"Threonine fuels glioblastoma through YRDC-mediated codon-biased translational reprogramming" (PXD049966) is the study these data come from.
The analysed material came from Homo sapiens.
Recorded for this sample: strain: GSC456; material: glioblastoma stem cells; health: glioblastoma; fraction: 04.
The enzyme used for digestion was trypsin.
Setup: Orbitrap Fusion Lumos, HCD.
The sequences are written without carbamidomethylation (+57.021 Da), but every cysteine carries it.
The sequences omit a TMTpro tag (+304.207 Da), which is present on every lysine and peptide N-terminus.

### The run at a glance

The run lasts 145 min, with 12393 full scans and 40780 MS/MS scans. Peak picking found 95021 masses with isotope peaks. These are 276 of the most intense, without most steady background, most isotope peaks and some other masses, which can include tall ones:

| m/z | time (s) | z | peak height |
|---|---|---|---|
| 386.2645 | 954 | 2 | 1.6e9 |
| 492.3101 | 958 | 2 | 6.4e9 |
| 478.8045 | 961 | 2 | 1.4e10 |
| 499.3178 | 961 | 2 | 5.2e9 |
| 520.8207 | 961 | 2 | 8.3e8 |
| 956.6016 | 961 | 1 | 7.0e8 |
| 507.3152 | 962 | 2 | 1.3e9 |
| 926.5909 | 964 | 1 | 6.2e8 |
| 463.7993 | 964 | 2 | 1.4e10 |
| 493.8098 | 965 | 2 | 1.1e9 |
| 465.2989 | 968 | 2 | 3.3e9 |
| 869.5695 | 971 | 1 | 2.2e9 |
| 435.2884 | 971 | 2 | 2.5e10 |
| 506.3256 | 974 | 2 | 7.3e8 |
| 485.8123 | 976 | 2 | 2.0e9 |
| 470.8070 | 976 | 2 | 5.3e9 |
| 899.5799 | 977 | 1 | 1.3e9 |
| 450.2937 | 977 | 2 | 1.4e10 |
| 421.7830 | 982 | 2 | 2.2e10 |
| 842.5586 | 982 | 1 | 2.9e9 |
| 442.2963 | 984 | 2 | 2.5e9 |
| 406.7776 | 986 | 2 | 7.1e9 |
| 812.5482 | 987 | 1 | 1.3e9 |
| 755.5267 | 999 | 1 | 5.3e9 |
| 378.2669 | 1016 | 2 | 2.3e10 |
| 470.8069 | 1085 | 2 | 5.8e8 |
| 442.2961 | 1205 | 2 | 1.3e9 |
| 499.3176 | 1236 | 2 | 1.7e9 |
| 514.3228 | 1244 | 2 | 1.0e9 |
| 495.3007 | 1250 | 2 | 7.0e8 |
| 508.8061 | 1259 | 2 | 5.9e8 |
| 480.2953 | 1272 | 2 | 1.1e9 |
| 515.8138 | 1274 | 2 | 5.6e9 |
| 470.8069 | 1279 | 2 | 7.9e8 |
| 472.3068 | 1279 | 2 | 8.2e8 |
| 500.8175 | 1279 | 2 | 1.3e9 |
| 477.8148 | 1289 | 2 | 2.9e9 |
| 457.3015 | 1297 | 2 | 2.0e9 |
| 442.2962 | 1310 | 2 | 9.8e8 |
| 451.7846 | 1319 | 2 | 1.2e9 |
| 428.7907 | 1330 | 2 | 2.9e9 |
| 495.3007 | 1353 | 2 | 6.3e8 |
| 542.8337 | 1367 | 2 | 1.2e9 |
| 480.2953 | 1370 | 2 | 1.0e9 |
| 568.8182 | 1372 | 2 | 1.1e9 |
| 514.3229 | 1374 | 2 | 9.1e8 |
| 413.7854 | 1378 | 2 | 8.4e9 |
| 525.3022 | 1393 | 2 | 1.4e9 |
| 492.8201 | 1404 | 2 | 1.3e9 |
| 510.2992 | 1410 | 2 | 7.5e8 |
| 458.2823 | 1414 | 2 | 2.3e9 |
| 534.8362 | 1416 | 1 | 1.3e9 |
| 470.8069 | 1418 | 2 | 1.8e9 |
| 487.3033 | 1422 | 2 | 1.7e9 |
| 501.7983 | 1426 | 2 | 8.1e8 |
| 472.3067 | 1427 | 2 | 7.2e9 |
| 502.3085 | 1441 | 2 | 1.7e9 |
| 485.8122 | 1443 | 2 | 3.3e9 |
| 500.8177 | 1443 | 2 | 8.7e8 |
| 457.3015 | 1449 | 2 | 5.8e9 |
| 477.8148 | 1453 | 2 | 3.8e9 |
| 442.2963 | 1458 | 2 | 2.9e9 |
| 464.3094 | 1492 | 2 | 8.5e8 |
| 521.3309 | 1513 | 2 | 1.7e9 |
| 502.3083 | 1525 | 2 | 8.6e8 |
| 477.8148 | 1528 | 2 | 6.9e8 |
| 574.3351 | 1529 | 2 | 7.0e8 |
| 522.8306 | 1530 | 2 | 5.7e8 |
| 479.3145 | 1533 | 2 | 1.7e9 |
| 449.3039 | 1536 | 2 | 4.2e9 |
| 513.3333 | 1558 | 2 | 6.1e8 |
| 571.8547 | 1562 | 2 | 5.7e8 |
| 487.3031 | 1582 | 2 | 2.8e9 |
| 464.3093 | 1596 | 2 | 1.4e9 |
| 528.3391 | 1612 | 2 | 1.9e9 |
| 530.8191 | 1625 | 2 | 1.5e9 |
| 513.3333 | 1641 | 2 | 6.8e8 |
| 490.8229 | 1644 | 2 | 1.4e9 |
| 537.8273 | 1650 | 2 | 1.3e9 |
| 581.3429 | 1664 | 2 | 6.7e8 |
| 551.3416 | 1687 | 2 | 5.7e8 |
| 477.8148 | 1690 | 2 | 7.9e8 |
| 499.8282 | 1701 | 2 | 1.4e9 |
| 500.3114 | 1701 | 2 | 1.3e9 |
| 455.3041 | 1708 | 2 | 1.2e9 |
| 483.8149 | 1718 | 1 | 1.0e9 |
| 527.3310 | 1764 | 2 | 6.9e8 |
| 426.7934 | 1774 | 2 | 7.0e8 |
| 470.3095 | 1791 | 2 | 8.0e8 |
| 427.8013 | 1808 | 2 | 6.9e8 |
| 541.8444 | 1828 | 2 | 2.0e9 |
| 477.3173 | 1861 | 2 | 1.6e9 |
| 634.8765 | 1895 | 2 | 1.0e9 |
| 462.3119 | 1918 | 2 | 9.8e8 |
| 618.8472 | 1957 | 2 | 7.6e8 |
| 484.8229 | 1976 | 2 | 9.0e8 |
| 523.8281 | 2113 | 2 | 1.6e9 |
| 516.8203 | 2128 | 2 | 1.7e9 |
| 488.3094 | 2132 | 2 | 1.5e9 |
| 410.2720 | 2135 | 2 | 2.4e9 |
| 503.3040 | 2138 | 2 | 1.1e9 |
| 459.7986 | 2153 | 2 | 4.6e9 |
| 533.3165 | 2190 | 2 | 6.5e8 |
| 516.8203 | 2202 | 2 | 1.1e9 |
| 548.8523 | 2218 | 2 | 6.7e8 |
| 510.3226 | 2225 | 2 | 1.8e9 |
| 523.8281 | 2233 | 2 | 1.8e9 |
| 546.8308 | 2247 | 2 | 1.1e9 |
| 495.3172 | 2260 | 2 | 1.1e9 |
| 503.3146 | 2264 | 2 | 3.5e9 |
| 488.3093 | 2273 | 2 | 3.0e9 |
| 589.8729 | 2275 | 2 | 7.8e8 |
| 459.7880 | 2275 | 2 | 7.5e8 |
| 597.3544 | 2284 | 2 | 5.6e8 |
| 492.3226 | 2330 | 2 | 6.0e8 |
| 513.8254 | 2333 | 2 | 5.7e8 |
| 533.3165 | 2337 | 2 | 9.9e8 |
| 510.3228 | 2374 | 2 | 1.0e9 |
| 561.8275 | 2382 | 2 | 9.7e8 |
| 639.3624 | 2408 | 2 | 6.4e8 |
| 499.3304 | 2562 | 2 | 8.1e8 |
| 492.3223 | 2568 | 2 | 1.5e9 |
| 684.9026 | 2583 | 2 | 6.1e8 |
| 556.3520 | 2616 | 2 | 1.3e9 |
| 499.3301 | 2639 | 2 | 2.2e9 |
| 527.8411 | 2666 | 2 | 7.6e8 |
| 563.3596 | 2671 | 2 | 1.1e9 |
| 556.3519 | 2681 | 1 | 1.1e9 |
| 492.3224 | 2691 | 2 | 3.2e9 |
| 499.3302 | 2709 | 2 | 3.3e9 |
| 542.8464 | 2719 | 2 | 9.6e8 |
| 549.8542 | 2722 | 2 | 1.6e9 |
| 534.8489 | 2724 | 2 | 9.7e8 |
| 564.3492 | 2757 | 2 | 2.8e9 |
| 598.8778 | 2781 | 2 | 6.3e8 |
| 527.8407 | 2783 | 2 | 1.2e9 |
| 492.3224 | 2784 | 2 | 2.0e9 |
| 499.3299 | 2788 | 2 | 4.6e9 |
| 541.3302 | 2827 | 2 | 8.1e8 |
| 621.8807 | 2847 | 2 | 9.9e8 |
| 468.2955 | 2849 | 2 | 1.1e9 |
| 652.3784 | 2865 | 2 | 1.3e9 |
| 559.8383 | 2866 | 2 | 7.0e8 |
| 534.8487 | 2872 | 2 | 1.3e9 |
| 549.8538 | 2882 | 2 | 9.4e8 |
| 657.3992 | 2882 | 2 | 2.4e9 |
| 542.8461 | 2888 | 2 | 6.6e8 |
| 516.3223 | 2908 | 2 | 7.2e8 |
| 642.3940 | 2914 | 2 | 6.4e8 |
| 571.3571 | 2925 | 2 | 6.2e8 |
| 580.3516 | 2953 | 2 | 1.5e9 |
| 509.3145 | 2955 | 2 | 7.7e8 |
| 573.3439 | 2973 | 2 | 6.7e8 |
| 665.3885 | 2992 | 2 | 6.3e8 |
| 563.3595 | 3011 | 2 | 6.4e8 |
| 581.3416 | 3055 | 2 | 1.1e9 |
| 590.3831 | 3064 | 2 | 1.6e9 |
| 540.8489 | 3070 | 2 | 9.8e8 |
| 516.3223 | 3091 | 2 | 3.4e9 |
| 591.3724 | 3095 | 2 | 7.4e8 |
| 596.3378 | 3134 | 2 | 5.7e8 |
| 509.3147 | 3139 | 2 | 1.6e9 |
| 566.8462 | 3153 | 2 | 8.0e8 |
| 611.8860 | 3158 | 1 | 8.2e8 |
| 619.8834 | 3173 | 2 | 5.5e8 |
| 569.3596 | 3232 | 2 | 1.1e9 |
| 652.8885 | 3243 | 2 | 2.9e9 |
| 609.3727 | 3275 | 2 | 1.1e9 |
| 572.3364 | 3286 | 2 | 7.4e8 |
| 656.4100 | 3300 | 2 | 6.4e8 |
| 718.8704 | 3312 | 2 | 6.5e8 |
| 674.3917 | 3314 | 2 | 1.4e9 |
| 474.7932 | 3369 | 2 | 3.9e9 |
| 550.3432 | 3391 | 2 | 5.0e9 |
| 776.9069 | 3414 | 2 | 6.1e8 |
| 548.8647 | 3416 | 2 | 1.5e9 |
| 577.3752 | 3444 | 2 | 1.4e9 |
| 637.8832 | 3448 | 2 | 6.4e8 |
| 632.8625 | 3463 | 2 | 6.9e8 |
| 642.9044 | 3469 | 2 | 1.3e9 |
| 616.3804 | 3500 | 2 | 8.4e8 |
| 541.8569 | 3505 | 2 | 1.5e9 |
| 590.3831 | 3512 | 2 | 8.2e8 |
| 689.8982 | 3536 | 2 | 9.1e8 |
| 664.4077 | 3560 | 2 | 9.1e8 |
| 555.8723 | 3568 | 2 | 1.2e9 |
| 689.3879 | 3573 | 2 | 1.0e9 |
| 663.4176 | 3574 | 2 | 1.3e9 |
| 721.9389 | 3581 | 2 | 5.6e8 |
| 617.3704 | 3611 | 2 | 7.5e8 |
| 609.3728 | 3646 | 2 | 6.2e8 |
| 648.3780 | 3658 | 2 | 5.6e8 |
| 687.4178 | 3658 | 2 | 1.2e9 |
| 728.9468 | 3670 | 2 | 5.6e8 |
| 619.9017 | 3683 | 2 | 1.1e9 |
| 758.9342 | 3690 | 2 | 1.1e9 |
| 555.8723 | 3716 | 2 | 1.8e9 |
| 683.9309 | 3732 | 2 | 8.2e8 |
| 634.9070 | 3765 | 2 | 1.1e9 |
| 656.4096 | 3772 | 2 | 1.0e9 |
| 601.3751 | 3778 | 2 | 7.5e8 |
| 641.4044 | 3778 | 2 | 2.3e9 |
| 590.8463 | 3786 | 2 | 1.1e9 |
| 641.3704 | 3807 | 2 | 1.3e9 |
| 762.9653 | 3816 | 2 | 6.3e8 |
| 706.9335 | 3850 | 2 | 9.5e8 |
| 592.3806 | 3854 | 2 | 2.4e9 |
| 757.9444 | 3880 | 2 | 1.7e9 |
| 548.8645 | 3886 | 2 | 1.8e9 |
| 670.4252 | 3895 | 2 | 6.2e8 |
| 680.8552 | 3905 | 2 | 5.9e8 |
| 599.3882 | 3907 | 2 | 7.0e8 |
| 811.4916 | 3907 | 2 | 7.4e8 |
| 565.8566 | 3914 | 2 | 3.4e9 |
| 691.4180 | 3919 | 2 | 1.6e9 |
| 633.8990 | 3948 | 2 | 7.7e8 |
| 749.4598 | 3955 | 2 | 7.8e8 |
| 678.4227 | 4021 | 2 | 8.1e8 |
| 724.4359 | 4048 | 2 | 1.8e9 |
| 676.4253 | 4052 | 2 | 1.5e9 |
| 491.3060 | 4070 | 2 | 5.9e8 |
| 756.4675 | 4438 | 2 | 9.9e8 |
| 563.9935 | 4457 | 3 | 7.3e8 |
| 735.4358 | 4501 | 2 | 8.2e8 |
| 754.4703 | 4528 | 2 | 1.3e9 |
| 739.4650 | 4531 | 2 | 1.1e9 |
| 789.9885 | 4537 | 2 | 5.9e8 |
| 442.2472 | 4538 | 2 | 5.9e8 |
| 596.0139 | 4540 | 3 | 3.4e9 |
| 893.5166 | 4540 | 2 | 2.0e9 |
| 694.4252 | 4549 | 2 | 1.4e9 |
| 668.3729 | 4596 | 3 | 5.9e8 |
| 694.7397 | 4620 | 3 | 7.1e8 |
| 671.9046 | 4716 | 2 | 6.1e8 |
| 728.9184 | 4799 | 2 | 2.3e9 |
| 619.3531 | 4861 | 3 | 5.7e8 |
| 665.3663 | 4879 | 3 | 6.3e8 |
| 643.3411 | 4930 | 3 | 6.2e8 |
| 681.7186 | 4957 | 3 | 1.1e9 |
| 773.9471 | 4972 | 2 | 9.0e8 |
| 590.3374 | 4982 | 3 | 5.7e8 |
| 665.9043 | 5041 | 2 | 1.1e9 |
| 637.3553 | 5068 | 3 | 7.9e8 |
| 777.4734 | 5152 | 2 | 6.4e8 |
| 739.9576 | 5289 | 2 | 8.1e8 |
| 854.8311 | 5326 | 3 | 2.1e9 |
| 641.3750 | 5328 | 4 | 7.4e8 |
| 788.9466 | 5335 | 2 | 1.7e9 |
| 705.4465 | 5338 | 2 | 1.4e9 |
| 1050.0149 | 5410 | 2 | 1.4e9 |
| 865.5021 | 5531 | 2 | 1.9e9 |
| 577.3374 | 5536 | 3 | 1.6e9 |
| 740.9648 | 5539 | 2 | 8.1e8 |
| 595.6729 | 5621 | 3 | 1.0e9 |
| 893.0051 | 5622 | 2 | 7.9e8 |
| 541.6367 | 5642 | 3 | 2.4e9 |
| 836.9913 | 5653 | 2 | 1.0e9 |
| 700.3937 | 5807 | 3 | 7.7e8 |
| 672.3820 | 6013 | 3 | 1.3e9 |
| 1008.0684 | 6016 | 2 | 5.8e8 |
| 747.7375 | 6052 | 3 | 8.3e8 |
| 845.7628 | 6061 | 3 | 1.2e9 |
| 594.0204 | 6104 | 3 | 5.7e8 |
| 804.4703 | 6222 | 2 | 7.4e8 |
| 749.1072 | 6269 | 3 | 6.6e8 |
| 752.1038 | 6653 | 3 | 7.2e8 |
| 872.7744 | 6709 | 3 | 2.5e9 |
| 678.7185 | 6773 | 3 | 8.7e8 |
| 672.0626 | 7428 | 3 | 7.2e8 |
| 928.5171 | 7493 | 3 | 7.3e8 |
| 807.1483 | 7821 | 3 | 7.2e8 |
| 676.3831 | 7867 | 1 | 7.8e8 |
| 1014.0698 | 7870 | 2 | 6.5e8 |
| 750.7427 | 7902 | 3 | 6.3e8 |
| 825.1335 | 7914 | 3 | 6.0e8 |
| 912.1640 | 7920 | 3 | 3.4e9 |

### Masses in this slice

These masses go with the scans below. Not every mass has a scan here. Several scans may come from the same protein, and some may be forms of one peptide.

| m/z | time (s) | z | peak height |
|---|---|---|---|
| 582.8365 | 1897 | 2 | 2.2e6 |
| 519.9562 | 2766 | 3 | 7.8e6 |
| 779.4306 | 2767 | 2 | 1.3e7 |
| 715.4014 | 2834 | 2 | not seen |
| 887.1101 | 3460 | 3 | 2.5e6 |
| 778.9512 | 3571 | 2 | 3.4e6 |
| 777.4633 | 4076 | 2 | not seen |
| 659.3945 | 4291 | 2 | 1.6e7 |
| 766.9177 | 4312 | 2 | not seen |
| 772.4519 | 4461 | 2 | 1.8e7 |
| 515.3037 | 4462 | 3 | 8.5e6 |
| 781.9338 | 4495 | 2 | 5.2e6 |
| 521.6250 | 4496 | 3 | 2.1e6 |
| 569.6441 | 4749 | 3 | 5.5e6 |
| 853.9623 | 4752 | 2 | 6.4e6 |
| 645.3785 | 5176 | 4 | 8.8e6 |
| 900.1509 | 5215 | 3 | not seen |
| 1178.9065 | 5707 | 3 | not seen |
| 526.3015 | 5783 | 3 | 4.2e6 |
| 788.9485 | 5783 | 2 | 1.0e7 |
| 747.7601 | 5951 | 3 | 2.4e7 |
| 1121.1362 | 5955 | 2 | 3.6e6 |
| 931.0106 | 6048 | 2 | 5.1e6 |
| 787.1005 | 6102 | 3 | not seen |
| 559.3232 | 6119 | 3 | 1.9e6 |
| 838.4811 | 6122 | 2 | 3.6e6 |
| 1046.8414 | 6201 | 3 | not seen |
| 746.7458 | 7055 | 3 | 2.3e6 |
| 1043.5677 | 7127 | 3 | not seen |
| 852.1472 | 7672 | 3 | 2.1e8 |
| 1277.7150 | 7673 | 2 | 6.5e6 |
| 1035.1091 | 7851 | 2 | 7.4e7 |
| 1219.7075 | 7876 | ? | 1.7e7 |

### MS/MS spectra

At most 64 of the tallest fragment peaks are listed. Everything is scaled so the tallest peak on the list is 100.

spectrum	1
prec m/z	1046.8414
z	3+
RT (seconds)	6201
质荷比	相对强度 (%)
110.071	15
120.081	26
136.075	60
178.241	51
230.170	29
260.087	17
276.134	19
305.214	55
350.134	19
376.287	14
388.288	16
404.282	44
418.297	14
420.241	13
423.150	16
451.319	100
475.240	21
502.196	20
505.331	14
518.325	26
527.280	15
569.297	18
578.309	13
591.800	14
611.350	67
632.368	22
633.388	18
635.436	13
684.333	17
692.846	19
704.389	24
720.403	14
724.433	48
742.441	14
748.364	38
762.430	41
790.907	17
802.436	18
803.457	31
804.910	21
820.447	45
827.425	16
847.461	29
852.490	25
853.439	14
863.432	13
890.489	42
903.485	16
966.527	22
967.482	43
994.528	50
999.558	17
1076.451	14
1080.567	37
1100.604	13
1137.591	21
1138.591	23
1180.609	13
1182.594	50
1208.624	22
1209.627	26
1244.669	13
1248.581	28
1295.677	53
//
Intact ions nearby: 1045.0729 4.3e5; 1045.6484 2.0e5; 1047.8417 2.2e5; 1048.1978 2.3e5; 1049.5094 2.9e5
Possible sequences:
1) VTQEQYELYCEM(ox)GSTFQLCK (99%)
What each peak is:
451.319: y1
611.350: y2
724.433: y3
852.490: y4
999.558: y5
1100.604: y6
1244.669: y8
404.282: b1
505.331: b2
633.388: b3
762.430: b4
890.489: b5
1182.594: b7
1295.677: b8
376.287: a1
120.081: immonium F
136.075: immonium Y
305.214: intact tag

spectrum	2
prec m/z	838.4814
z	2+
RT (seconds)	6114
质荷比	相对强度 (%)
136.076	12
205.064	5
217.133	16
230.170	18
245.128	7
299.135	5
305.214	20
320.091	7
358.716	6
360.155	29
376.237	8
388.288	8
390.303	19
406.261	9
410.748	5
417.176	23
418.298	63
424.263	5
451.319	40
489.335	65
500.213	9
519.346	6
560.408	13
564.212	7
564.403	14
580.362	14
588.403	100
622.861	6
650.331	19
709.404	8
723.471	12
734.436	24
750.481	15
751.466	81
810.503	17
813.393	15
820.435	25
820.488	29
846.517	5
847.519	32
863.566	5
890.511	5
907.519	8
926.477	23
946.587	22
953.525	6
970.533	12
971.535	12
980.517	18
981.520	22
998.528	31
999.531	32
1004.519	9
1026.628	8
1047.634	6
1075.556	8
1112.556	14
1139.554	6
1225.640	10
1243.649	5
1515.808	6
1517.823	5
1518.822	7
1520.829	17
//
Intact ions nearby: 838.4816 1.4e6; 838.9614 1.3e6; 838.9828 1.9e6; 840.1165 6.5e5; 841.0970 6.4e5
Possible sequences:
1) TEDYLWLK (99%)
What each peak is:
451.319: y1
564.403: y2
750.481: y3
863.566: y4
1026.628: y5
406.261: b1
650.331: b3
813.393: b4
926.477: b5
1112.556: b6
1225.640: b7
136.076: immonium Y
305.214: intact tag

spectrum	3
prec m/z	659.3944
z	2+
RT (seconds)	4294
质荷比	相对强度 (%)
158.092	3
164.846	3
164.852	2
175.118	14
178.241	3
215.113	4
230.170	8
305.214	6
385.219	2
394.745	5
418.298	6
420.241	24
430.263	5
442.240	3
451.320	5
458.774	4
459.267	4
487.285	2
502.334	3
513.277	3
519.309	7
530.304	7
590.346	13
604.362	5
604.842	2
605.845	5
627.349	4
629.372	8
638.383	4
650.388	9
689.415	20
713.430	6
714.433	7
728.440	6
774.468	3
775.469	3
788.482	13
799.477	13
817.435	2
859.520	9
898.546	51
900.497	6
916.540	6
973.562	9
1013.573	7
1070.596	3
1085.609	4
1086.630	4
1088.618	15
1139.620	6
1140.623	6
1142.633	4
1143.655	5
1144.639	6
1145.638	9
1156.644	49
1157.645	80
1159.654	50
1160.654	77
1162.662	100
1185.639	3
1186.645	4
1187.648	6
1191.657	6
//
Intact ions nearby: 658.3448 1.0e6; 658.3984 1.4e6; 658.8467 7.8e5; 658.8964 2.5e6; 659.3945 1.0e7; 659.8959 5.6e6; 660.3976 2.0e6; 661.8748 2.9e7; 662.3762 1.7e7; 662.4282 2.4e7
Possible sequences:
1) DVAVVAGGLGR (99%)
What each peak is:
175.118: y1
459.267: y5
530.304: y6
629.372: y7
728.440: y8
799.477: y9
898.546: y10
420.241: b1
519.309: b2
590.346: b3
689.415: b4
788.482: b5
859.520: b6
916.540: b7
973.562: b8
158.092: y1-NH3
215.113: y2-NH3
385.219: y4-NH3
442.240: y5-NH3
513.277: y6-NH3
650.388: p-H2O++
305.214: intact tag

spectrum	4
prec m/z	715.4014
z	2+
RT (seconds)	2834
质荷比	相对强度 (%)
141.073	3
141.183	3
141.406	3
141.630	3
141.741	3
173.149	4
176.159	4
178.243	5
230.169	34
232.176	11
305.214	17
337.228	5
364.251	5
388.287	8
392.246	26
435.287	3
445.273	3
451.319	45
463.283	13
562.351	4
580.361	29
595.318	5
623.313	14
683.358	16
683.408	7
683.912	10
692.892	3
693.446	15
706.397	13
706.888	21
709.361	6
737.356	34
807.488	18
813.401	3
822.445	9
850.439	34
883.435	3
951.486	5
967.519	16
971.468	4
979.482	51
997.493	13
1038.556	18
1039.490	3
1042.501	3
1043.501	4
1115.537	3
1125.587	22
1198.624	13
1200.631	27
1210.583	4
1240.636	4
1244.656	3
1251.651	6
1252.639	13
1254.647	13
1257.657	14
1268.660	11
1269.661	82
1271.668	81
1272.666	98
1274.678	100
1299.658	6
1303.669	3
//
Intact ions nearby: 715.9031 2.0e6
Possible sequences:
1) SACNLEK (99%)
What each peak is:
451.319: y1
580.361: y2
693.446: y3
807.488: y4
967.519: y5
1038.556: y6
392.246: b1
463.283: b2
623.313: b3
737.356: b4
850.439: b5
979.482: b6
562.351: y2-H2O
445.273: b2-H2O
364.251: a1
435.287: a2
595.318: a3
709.361: a4
822.445: a5
951.486: a6
706.397: p-H2O++
706.888: p-NH3++
305.214: intact tag

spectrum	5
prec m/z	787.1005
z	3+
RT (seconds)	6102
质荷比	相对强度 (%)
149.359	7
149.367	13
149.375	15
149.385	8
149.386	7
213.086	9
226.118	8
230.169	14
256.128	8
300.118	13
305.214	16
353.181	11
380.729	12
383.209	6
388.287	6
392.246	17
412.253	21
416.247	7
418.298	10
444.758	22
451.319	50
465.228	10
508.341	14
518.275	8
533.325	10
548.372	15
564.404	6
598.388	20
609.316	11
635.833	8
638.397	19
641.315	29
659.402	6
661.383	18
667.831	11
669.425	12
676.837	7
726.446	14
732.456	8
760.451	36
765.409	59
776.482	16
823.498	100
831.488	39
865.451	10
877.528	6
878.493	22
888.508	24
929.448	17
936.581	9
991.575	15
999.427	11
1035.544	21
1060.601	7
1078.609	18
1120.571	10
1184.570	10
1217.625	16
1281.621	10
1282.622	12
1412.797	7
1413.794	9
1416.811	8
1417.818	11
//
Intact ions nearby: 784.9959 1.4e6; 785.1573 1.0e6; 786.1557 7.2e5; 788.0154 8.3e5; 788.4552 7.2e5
Possible sequences:
1) LDQVAGM(ox)SETALPGAFK (99%)
What each peak is:
451.319: y1
598.388: y2
669.425: y3
726.446: y4
823.498: y5
412.253: y5++
936.581: y6
418.298: b1
533.325: b2
661.383: b3
760.451: b4
831.488: b5
888.508: b6
1035.544: b7
732.456: a4
226.118: internal PGA
305.214: intact tag

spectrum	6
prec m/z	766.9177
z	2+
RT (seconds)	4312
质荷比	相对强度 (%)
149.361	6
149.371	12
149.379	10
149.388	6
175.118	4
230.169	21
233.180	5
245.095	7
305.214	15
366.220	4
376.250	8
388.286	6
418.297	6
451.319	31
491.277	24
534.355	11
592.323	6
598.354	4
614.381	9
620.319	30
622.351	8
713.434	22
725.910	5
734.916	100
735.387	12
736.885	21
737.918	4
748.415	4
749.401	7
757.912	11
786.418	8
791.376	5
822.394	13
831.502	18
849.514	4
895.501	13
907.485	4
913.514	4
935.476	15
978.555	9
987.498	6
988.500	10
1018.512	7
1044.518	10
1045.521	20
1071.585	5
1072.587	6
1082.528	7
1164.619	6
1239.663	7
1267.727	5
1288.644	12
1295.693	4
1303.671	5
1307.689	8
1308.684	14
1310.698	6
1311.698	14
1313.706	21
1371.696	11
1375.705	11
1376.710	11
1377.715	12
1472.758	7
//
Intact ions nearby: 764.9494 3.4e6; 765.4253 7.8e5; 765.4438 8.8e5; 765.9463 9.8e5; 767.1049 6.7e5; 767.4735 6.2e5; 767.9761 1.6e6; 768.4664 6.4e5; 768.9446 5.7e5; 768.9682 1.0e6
Possible sequences:
1) ADEW(ox)LM(ox)K (90%)
What each peak is:
451.319: y1
598.354: y2
913.514: y4
376.250: b1
491.277: b2
620.319: b3
822.394: b4
935.476: b5
534.355: y2-CH4SO
849.514: y4-CH4SO
895.501: y4-H2O
978.555: y5-CH4SO
1018.512: b6-CH4SO
592.323: a3
907.485: a5
734.916: p-CH4SO++
757.912: p-H2O++
305.214: intact tag

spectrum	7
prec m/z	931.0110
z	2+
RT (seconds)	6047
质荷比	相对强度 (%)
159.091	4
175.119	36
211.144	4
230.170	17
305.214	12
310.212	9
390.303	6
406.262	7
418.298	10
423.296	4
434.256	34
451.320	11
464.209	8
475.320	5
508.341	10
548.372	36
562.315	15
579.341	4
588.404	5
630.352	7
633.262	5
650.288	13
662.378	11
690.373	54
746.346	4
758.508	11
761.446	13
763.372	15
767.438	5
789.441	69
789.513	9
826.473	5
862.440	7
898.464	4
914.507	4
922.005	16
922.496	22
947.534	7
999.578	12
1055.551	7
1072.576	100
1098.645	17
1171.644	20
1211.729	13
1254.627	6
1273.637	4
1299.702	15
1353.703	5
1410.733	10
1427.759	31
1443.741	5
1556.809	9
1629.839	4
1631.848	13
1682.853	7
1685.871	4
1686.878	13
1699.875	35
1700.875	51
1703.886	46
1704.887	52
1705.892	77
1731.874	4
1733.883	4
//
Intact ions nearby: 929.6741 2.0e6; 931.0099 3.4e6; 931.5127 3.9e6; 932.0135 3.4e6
Possible sequences:
1) EQQVPLVLWSSDR (99%)
What each peak is:
175.119: y1
464.209: y4
650.288: y5
763.372: y6
862.440: y7
1072.576: y9
1171.644: y10
1299.702: y11
1427.759: y12
434.256: b1
562.315: b2
690.373: b3
789.441: b4
999.578: b6
1098.645: b7
1211.729: b8
633.262: y5-NH3
746.346: y6-NH3
1055.551: y9-NH3
1410.733: y12-NH3
406.262: a1
662.378: a3
761.446: a4
922.005: p-H2O++
922.496: p-NH3++
211.144: internal PL
310.212: internal VPL
423.296: internal PLVL
159.091: immonium W
305.214: intact tag

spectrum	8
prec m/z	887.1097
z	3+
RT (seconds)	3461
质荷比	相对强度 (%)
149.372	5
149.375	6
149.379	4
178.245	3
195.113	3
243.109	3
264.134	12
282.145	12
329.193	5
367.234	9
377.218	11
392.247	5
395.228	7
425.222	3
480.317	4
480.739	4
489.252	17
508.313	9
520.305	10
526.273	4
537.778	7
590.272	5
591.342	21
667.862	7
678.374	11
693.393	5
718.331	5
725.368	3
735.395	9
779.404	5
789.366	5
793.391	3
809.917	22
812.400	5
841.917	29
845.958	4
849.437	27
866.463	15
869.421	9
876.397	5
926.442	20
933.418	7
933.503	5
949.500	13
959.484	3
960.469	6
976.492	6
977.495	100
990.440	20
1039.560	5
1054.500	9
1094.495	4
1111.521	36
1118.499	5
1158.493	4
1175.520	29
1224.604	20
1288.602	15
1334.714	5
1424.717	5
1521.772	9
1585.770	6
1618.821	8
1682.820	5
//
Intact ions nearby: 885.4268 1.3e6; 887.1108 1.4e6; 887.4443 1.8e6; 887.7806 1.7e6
Possible sequences:
1) SQASGNQPPSILGQGGSAQNM(ox)GPR (99%)
What each peak is:
329.193: y3
590.272: y5
718.331: y6
789.366: y7
876.397: y8
933.418: y9
990.440: y10
1118.499: y11
1175.520: y12
1288.602: y13
1585.770: y16
793.391: y16++
1682.820: y17
841.917: y17++
392.247: b1
520.305: b2
591.342: b3
678.374: b4
735.395: b5
849.437: b6
977.495: b7
526.273: y5-CH4SO
725.368: y7-CH4SO
812.400: y8-CH4SO
869.421: y9-CH4SO
926.442: y10-CH4SO
1054.500: y11-CH4SO
1111.521: y12-CH4SO
1158.493: y12-NH3
1224.604: y13-CH4SO
1424.717: y15-CH4SO
1521.772: y16-CH4SO
1618.821: y17-CH4SO
809.917: y17-CH4SO++
959.484: b7-H2O
960.469: b7-NH3
949.500: a7
195.113: internal PP
243.109: internal NQ
264.134: internal PPS-H2O
282.145: internal PPS
395.228: internal PPSI
508.313: internal PPSIL

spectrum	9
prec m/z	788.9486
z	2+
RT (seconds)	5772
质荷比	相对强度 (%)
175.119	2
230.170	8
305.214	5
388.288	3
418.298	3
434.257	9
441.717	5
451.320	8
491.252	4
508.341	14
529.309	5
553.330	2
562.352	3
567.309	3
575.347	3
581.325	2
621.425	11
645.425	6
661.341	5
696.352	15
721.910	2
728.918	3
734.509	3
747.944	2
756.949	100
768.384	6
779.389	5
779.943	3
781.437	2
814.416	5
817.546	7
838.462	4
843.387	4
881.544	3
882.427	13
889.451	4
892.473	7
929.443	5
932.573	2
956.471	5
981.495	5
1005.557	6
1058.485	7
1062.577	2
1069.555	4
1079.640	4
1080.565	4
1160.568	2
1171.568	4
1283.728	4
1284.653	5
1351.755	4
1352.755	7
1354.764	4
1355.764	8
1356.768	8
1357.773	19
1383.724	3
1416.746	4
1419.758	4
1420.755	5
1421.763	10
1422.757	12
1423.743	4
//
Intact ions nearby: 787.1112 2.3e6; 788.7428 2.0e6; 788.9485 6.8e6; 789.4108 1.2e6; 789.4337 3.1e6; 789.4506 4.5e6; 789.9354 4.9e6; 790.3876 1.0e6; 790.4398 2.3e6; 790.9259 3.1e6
Possible sequences:
1) EFDM(ox)ILGK (99%)
What each peak is:
451.320: y1
508.341: y2
621.425: y3
734.509: y4
881.544: y5
434.257: b1
581.325: b2
696.352: b3
843.387: b4
956.471: b5
1069.555: b6
817.546: y5-CH4SO
932.573: y6-CH4SO
1079.640: y7-CH4SO
779.389: b4-CH4SO
892.473: b5-CH4SO
1005.557: b6-CH4SO
1062.577: b7-CH4SO
553.330: a2
756.949: p-CH4SO++
779.943: p-H2O++
305.214: intact tag

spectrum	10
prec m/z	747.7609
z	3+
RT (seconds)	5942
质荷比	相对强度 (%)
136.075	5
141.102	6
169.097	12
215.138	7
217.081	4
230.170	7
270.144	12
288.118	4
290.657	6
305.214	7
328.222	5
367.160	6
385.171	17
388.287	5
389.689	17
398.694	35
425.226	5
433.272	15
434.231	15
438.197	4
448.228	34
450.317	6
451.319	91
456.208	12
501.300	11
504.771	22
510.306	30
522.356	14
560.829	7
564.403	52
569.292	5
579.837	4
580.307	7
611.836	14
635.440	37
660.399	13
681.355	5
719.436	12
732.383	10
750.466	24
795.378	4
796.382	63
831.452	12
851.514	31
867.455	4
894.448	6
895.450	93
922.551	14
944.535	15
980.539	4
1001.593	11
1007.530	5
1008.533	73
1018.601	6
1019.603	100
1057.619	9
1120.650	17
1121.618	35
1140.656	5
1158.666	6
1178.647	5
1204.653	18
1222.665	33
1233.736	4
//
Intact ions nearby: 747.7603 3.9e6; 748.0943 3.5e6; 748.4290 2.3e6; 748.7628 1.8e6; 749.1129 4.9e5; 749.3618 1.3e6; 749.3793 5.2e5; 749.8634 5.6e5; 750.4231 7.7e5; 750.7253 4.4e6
Possible sequences:
1) QM(ox)TDVLLTPATDALK (99%)
What each peak is:
451.319: y1
564.403: y2
635.440: y3
750.466: y4
851.514: y5
922.551: y6
1019.603: y7
510.306: y7++
1120.650: y8
560.829: y8++
1233.736: y9
433.272: b1
580.307: b2
681.355: b3
796.382: b4
895.450: b5
1008.533: b6
1121.618: b7
1222.665: b8
1001.593: y7-H2O
501.300: y7-H2O++
732.383: b4-CH4SO
831.452: b5-CH4SO
944.535: b6-CH4SO
1057.619: b7-CH4SO
1158.666: b8-CH4SO
1204.653: b8-H2O
867.455: a5
980.539: a6
141.102: internal PA-CO
169.097: internal PA
215.138: internal LT
217.081: internal TD
270.144: internal TPA
288.118: internal ATD
328.222: internal LLT
385.171: internal PATD
456.208: internal PATDA
569.292: internal PATDAL
305.214: intact tag

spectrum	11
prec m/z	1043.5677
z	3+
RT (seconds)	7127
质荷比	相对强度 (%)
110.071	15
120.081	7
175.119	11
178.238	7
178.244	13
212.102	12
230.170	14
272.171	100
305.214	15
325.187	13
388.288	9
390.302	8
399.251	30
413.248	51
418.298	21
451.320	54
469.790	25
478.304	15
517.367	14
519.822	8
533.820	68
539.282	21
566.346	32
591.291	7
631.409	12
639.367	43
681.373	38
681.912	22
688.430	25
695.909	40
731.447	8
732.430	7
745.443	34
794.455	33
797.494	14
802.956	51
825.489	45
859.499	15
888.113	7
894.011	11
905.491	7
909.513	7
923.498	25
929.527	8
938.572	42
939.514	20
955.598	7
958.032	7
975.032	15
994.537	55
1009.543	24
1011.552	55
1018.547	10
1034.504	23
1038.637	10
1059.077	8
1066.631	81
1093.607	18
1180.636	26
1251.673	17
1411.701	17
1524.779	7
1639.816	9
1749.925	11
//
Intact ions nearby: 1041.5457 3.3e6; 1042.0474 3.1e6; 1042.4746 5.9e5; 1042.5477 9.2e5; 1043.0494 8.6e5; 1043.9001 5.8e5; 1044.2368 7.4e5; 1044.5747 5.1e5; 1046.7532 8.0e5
Possible sequences:
1) IVNGHLQPNLVDLCASVAELDDK (99%)
What each peak is:
451.320: y1
566.346: y2
681.373: y3
794.455: y4
923.498: y5
994.537: y6
1093.607: y7
1180.636: y8
1251.673: y9
1411.701: y10
1524.779: y11
1639.816: y12
418.298: b1
517.367: b2
631.409: b3
688.430: b4
825.489: b5
413.248: b5++
938.572: b6
469.790: b6++
1066.631: b7
533.820: b7++
639.367: b9++
695.909: b10++
745.443: b11++
802.956: b12++
859.499: b13++
939.514: b14++
975.032: b15++
1018.547: b16++
905.491: y5-H2O
1009.543: b16-H2O++
1059.077: b17-H2O++
390.302: a1
797.494: a5
1038.637: a7
212.102: internal PN
325.187: internal PNL
539.282: internal PNLVD
110.071: immonium H
305.214: intact tag

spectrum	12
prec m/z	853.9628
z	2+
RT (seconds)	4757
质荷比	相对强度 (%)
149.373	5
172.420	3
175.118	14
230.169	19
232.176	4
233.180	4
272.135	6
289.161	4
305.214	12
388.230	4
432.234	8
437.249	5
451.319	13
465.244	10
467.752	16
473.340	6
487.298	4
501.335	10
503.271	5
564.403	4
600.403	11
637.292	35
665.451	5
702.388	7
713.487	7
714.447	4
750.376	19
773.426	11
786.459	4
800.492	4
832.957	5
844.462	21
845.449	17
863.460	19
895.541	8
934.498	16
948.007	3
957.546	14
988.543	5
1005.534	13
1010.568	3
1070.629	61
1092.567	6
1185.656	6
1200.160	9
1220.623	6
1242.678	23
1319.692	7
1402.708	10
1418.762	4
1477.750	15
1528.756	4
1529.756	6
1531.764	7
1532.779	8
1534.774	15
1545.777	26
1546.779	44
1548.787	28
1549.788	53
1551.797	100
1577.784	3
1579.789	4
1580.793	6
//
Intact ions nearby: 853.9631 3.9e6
Possible sequences:
1) CGDLLAASQVVNR (99%)
What each peak is:
175.118: y1
289.161: y2
388.230: y3
487.298: y4
702.388: y6
773.426: y7
844.462: y8
957.546: y9
1070.629: y10
1185.656: y11
1242.678: y12
465.244: b1
637.292: b3
750.376: b4
863.460: b5
934.498: b6
1005.534: b7
1092.567: b8
1220.623: b9
1319.692: b10
1418.762: b11
272.135: y2-NH3
437.249: a1
845.449: p-NH3++
305.214: intact tag

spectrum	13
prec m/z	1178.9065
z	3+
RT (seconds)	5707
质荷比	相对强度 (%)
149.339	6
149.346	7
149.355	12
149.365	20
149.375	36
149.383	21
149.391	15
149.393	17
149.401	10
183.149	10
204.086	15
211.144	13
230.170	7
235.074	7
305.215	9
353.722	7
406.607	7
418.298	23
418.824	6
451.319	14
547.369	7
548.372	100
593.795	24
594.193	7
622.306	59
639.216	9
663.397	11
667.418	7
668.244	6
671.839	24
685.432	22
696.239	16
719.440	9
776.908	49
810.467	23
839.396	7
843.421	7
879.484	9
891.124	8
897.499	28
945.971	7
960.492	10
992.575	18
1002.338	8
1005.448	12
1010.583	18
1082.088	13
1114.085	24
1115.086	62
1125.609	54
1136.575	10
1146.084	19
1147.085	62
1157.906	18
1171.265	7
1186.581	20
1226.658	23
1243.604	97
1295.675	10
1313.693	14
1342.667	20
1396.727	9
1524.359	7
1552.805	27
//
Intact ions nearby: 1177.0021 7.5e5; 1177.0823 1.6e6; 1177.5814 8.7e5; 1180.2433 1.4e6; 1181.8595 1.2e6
Possible sequences:
1) LGSTFSLDTSM(ox)SM(ox)NSSPLVGPECDHPK (99%)
What each peak is:
451.319: y1
548.372: y2
685.432: y3
960.492: y5
1186.581: y7
593.795: y7++
1243.604: y8
622.306: y8++
1342.667: y9
671.839: y9++
1552.805: y11
776.908: y11++
418.298: b1
663.397: b4
810.467: b5
897.499: b6
1010.583: b7
1125.609: b8
1226.658: b9
1313.693: b10
667.418: y3-H2O
879.484: b6-H2O
992.575: b7-H2O
1295.675: b10-H2O
1396.727: b11-CH4SO
183.149: internal PL-CO
211.144: internal PL
235.074: internal SM(ox)
639.216: internal PECDH
305.215: intact tag

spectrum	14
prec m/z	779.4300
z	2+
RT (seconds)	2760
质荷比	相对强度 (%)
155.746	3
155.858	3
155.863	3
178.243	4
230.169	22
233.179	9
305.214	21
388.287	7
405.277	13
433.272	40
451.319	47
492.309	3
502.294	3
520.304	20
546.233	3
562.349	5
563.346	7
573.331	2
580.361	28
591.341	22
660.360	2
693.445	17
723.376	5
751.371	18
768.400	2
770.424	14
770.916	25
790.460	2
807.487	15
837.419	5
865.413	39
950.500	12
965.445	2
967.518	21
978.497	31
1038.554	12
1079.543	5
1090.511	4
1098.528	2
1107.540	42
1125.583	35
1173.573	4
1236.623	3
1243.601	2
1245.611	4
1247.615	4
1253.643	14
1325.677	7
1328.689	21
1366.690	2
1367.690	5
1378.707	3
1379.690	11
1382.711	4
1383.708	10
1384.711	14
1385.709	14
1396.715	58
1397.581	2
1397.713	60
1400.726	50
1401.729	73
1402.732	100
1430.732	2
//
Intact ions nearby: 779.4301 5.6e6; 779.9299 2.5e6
Against scan 4, this peptide measures about 128.06 Da heavier. The peaks in common include that scan's y1, y2, y3, y4, y5 and y6. Shifted by that mass: that scan's b1 to 520.304 (b2 here), b2 to 591.341 (b3 here), b3 to 751.371 (b4 here), b4 to 865.413 (b5 here), b5 to 978.497 (b6 here).
Possible sequences:
1) QSACNLEK (99%)
What each peak is:
451.319: y1
580.361: y2
693.445: y3
807.487: y4
967.518: y5
1038.554: y6
1125.583: y7
433.272: b1
520.304: b2
591.341: b3
751.371: b4
865.413: b5
978.497: b6
1107.540: b7
562.349: y2-H2O
790.460: y4-NH3
950.500: y5-NH3
502.294: b2-H2O
573.331: b3-H2O
1090.511: b7-NH3
405.277: a1
492.309: a2
563.346: a3
723.376: a4
837.419: a5
1079.543: a7
770.424: p-H2O++
770.916: p-NH3++
305.214: intact tag

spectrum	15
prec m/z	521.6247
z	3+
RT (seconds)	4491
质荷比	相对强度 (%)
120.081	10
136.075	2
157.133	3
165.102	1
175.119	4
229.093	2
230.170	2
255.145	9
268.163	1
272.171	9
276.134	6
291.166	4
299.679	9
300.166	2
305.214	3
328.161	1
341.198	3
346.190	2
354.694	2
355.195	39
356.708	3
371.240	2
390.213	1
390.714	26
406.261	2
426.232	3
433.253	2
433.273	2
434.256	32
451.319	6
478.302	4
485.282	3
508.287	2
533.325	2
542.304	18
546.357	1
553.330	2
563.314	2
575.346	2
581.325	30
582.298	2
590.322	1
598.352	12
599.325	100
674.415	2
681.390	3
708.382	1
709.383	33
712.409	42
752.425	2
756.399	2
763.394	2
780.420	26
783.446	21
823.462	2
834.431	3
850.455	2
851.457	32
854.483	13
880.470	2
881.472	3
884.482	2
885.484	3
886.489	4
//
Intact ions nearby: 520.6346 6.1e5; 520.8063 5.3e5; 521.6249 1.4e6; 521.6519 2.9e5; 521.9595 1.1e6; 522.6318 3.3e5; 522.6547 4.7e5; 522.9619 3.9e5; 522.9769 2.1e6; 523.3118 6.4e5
Possible sequences:
1) EFQAALGGNVPR (99%)
What each peak is:
175.119: y1
272.171: y2
371.240: y3
485.282: y4
542.304: y5
599.325: y6
300.166: y6++
712.409: y7
356.708: y7++
783.446: y8
854.483: y9
434.256: b1
581.325: b2
709.383: b3
780.420: b4
851.457: b5
255.145: y2-NH3
582.298: y6-NH3
563.314: b2-H2O
763.394: b4-NH3
834.431: b5-NH3
406.261: a1
553.330: a2
681.390: a3
752.425: a4
823.462: a5
229.093: internal GGN
276.134: internal FQ
328.161: internal GGNV
120.081: immonium F
305.214: intact tag

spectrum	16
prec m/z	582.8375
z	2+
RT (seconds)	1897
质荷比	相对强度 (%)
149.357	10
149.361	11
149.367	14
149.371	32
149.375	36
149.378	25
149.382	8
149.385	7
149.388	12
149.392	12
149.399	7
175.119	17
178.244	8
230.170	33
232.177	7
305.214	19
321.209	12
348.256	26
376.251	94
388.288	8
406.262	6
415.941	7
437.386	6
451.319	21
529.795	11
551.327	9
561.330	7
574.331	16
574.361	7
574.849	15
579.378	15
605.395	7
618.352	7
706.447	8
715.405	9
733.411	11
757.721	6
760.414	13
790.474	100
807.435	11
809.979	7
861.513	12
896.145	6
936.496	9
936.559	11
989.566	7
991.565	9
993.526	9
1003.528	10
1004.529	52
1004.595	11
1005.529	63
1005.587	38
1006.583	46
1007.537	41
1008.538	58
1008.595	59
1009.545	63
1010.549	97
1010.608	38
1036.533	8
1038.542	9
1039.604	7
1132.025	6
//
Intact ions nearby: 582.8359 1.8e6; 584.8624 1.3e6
Possible sequences: unassigned

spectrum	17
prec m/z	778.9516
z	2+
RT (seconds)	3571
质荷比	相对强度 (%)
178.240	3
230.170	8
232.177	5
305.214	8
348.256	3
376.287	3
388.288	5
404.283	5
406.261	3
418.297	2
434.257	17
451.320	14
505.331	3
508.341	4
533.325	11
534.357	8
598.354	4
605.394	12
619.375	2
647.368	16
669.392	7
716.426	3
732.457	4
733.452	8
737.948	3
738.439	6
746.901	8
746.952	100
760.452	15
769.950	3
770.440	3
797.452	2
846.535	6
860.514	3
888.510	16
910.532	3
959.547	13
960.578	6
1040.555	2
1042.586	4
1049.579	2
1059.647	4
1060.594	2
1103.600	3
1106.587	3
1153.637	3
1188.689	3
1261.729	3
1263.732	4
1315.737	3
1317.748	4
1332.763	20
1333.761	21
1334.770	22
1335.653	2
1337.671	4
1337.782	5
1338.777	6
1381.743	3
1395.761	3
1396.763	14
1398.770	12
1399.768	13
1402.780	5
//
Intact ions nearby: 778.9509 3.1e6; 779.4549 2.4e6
Possible sequences:
1) EVNLQAM(ox)K (99%)
What each peak is:
451.320: y1
598.354: y2
669.392: y3
797.452: y4
910.532: y5
434.257: b1
533.325: b2
647.368: b3
760.452: b4
888.510: b5
959.547: b6
1106.587: b7
534.357: y2-CH4SO
605.394: y3-CH4SO
733.452: y4-CH4SO
846.535: y5-CH4SO
960.578: y6-CH4SO
1059.647: y7-CH4SO
1042.586: b7-CH4SO
406.261: a1
505.331: a2
619.375: a3
732.457: a4
860.514: a5
746.952: p-CH4SO++
769.950: p-H2O++
770.440: p-NH3++
305.214: intact tag

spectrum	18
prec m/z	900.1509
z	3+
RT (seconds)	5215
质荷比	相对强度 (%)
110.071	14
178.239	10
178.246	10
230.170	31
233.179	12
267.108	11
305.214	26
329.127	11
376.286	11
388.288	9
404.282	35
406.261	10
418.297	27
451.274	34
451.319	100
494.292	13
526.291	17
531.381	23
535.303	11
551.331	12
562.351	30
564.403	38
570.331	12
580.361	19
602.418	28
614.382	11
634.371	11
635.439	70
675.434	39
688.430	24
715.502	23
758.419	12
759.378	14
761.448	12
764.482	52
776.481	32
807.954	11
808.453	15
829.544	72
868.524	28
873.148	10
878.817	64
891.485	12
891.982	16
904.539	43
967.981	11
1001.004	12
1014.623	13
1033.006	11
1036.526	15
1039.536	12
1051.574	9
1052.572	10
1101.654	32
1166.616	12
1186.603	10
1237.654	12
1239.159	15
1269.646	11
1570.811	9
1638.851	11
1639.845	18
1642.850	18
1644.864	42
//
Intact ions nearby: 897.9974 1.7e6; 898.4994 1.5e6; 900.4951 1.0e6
Possible sequences:
1) VSALTQM(ox)ESACVSIHEALK (99%)
What each peak is:
451.319: y1
564.403: y2
635.439: y3
764.482: y4
451.274: y5++
1014.623: y6
1101.654: y7
551.331: y7++
404.282: b1
562.351: b3
675.434: b4
776.481: b5
904.539: b6
1051.574: b7
967.981: b15++
376.286: a1
878.817: p-CH4SO+++
267.108: internal HE
110.071: immonium H
305.214: intact tag
1052.572: b7 iso1

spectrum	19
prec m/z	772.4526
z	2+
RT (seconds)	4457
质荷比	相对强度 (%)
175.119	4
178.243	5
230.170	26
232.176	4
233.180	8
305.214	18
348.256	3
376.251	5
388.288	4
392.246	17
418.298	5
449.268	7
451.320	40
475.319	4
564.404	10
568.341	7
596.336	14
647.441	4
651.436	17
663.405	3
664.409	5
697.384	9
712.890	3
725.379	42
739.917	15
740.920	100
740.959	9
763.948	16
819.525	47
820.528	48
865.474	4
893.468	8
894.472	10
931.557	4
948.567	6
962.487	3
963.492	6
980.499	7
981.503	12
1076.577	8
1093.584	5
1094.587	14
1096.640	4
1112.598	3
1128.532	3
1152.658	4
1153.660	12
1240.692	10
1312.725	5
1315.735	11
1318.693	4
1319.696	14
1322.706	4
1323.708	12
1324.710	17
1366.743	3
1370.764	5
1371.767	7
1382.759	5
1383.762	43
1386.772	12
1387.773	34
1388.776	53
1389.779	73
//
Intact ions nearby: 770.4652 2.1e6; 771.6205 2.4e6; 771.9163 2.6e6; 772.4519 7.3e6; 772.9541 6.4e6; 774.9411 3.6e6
Possible sequences:
1) SGFEPASLK (99%)
What each peak is:
451.320: y1
564.404: y2
651.436: y3
819.525: y5
948.567: y6
1152.658: y8
392.246: b1
449.268: b2
596.336: b3
725.379: b4
893.468: b6
980.499: b7
1093.584: b8
962.487: b7-H2O
568.341: a3
697.384: a4
865.474: a6
305.214: intact tag
820.528: y5 iso1

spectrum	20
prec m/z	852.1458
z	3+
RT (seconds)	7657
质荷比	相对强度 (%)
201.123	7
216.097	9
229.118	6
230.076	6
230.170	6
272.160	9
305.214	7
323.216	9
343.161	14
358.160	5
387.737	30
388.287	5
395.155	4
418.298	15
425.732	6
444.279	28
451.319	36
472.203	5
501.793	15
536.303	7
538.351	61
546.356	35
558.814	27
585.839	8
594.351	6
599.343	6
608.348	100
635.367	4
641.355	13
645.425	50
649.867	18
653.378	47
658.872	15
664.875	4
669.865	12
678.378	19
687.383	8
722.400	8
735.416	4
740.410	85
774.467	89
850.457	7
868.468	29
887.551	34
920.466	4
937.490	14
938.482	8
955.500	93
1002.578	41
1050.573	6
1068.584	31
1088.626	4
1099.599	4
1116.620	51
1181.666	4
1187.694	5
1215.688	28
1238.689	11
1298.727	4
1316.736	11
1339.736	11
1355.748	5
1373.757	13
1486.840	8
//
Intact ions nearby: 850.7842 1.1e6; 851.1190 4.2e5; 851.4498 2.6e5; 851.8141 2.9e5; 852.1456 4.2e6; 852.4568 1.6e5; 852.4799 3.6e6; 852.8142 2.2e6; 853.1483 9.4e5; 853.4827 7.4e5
Possible sequences:
1) LQVELDNVTGLLSQSDSK (99%)
What each peak is:
451.319: y1
538.351: y2
653.378: y3
740.410: y4
868.468: y5
955.500: y6
1068.584: y7
1181.666: y8
1238.689: y9
1339.736: y10
418.298: b1
546.356: b2
645.425: b3
774.467: b4
887.551: b5
1002.578: b6
1116.620: b7
1215.688: b8
1316.736: b9
1373.757: b10
1486.840: b11
635.367: y3-H2O
722.400: y4-H2O
850.457: y5-H2O
425.732: y5-H2O++
937.490: y6-H2O
938.482: y6-NH3
1050.573: y7-H2O
1099.599: b7-NH3
1298.727: b9-H2O
1355.748: b10-H2O
1088.626: a7
1187.694: a8
201.123: internal VT
216.097: internal SQ
229.118: internal VE
230.076: internal DN
272.160: internal TGL
343.161: internal LDN
358.160: internal ELD
472.203: internal ELDN
305.214: intact tag

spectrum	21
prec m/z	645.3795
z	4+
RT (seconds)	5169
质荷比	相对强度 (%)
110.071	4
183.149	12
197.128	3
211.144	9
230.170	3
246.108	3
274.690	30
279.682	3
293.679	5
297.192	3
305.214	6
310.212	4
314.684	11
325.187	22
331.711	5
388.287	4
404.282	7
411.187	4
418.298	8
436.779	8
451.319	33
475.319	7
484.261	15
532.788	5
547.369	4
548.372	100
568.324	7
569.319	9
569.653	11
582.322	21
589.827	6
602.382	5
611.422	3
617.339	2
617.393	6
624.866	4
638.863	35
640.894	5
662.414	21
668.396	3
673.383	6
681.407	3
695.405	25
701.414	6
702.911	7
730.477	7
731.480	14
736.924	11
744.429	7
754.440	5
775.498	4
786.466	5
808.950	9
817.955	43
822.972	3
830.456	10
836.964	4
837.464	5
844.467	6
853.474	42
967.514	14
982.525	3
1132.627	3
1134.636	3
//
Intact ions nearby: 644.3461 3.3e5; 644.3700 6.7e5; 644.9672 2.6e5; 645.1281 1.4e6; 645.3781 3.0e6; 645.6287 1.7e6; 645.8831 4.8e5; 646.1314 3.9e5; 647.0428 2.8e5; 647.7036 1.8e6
Possible sequences:
1) VAPEEHPILLTEAPLNPK as its M+2 isotope (99%)
What each peak is:
451.319: y1
548.372: y2
274.690: y2++
662.414: y3
331.711: y3++
775.498: y4
436.779: y5++
404.282: b1
475.319: b2
701.414: b4
830.456: b5
967.514: b6
484.261: b6++
532.788: b7++
325.187: internal PLN
110.071: immonium H
305.214: intact tag

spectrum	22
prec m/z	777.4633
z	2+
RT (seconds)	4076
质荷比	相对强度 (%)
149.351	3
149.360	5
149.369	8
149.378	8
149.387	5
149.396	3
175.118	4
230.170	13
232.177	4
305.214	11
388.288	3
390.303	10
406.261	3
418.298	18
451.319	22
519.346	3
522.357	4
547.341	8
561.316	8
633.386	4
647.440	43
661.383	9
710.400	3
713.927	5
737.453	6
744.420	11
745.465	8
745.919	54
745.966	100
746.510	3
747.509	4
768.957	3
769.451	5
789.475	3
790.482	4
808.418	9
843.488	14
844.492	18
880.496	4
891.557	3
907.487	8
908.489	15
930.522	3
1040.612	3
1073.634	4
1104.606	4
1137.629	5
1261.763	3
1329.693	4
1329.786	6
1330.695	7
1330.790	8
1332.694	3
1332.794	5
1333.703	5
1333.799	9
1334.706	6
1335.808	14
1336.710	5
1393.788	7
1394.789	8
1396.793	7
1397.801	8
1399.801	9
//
Possible sequences:
1) IENM(ox)VPVK (99%)
What each peak is:
451.319: y1
647.440: y3
746.510: y4
418.298: b1
547.341: b2
661.383: b3
808.418: b4
907.487: b5
744.420: b4-CH4SO
843.488: b5-CH4SO
390.303: a1
519.346: a2
633.386: a3
745.465: p-CH4SO++
768.957: p-NH3++
305.214: intact tag

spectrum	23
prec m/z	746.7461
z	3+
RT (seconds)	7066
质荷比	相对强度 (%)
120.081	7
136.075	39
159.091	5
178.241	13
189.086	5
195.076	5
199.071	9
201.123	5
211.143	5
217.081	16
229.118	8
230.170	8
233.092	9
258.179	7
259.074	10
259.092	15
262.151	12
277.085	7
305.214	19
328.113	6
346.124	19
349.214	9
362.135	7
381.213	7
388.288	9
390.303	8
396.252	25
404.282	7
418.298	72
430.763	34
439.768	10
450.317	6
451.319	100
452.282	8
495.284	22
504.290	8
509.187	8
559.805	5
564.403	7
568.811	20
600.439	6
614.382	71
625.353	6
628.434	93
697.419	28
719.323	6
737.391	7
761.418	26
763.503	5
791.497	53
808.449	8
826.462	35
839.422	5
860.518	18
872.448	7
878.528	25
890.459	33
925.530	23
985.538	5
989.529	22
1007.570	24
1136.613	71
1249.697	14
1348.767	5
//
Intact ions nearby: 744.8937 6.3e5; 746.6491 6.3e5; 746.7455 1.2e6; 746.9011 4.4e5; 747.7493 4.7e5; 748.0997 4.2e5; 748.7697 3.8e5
Possible sequences:
1) LPIYSEEIVEM(ox)YK (99%)
What each peak is:
451.319: y1
614.382: y2
761.418: y3
381.213: y3++
890.459: y4
989.529: y5
418.298: b1
628.434: b3
791.497: b4
878.528: b5
1007.570: b6
1136.613: b7
1249.697: b8
1348.767: b9
697.419: y3-CH4SO
349.214: y3-CH4SO++
826.462: y4-CH4SO
872.448: y4-H2O
925.530: y5-CH4SO
860.518: b5-H2O
390.303: a1
600.439: a3
763.503: a4
189.086: internal SE-CO
199.071: internal SE-H2O
201.123: internal VE-CO
211.143: internal PI
217.081: internal SE
229.118: internal VE
259.074: internal EM(ox)-H2O
259.092: internal EE
277.085: internal EM(ox)
328.113: internal SEE-H2O
346.124: internal SEE
509.187: internal YSEE
719.323: internal PIYSEE
136.075: immonium Y
305.214: intact tag

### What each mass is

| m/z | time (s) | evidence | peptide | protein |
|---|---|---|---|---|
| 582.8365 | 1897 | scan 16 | unknown | - |
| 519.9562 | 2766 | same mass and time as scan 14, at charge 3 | QSACNLEK | MYH9 |
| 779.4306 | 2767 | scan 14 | QSACNLEK | MYH9 |
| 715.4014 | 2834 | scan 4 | SACNLEK | MYH9 |
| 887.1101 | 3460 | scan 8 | SQASGNQPPSILGQGGSAQNM(ox)GPR | NCOA5 |
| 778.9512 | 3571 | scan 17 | EVNLQAM(ox)K | MYH9 |
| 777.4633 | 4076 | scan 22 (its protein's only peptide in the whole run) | IENM(ox)VPVK | COX11 (rests on one peptide) |
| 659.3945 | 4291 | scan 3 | DVAVVAGGLGR | ATP6AP1 |
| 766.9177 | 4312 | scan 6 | ADEW(ox)LM(ox)K | MYH9 (or a close relative) |
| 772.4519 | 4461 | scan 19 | SGFEPASLK | MYH9 |
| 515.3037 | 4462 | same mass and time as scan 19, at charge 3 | SGFEPASLK | MYH9 |
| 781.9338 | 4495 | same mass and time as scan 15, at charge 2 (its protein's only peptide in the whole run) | EFQAALGGNVPR | EXTL3 (rests on one peptide) |
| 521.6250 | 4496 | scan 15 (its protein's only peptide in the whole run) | EFQAALGGNVPR | EXTL3 (rests on one peptide) |
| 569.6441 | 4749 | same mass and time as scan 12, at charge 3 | CGDLLAASQVVNR | NUP93 |
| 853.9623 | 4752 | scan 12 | CGDLLAASQVVNR | NUP93 |
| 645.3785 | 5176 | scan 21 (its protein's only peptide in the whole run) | VAPEEHPILLTEAPLNPK as its M+2 isotope | POTEE (or a close relative) (rests on one peptide) |
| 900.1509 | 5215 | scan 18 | VSALTQM(ox)ESACVSIHEALK | TMED7 (or a close relative) |
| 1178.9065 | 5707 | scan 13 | LGSTFSLDTSM(ox)SM(ox)NSSPLVGPECDHPK | CBL |
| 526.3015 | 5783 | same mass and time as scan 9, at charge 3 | EFDM(ox)ILGK | NUP93 |
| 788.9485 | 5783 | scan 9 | EFDM(ox)ILGK | NUP93 |
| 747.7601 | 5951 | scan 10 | QM(ox)TDVLLTPATDALK | NUP93 |
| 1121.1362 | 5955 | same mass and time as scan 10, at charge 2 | QM(ox)TDVLLTPATDALK | NUP93 |
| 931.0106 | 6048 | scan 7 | EQQVPLVLWSSDR | ATP6AP1 |
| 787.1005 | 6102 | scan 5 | LDQVAGM(ox)SETALPGAFK | MYH9 |
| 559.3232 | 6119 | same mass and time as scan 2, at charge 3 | TEDYLWLK | NUP93 |
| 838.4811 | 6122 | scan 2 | TEDYLWLK | NUP93 |
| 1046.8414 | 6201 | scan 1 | VTQEQYELYCEM(ox)GSTFQLCK | CBL (or a close relative) |
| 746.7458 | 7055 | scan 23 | LPIYSEEIVEM(ox)YK | MYH9 |
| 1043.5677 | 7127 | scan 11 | IVNGHLQPNLVDLCASVAELDDK | NUP93 |
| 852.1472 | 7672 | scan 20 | LQVELDNVTGLLSQSDSK | MYH9 |
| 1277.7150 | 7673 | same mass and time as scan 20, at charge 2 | LQVELDNVTGLLSQSDSK | MYH9 |
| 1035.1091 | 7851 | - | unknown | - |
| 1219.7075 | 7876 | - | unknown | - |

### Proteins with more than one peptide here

- Scans 1 and 13: 2 peptides of E3 ubiquitin-protein ligase CBL (CBL, P22681). These scans cover residues 363-382 and 637-663 of its 906 residues. 1 of the peptides could also come from a close relative.
- Scans 2, 9, 10, 11 and 12: 5 peptides of Nuclear pore complex protein Nup93 (NUP93, Q8N1F7). These scans cover residues 196-218, 229-243, 328-340, 410-417 and 579-586 of its 819 residues.
- Scans 3 and 7: 2 peptides of V-type proton ATPase subunit S1 (ATP6AP1, Q15904). These scans cover residues 42-54 and 232-242 of its 470 residues.
- Scans 4, 5, 6, 14, 17, 19, 20 and 23: 8 peptides of Myosin-9 (MYH9, P35579). These scans cover residues 39-47, 127-139, 581-587, 621-637, 1278-1295, 1434-1441 and 1559-1566 of its 1960 residues. 1 of the peptides could also come from a close relative.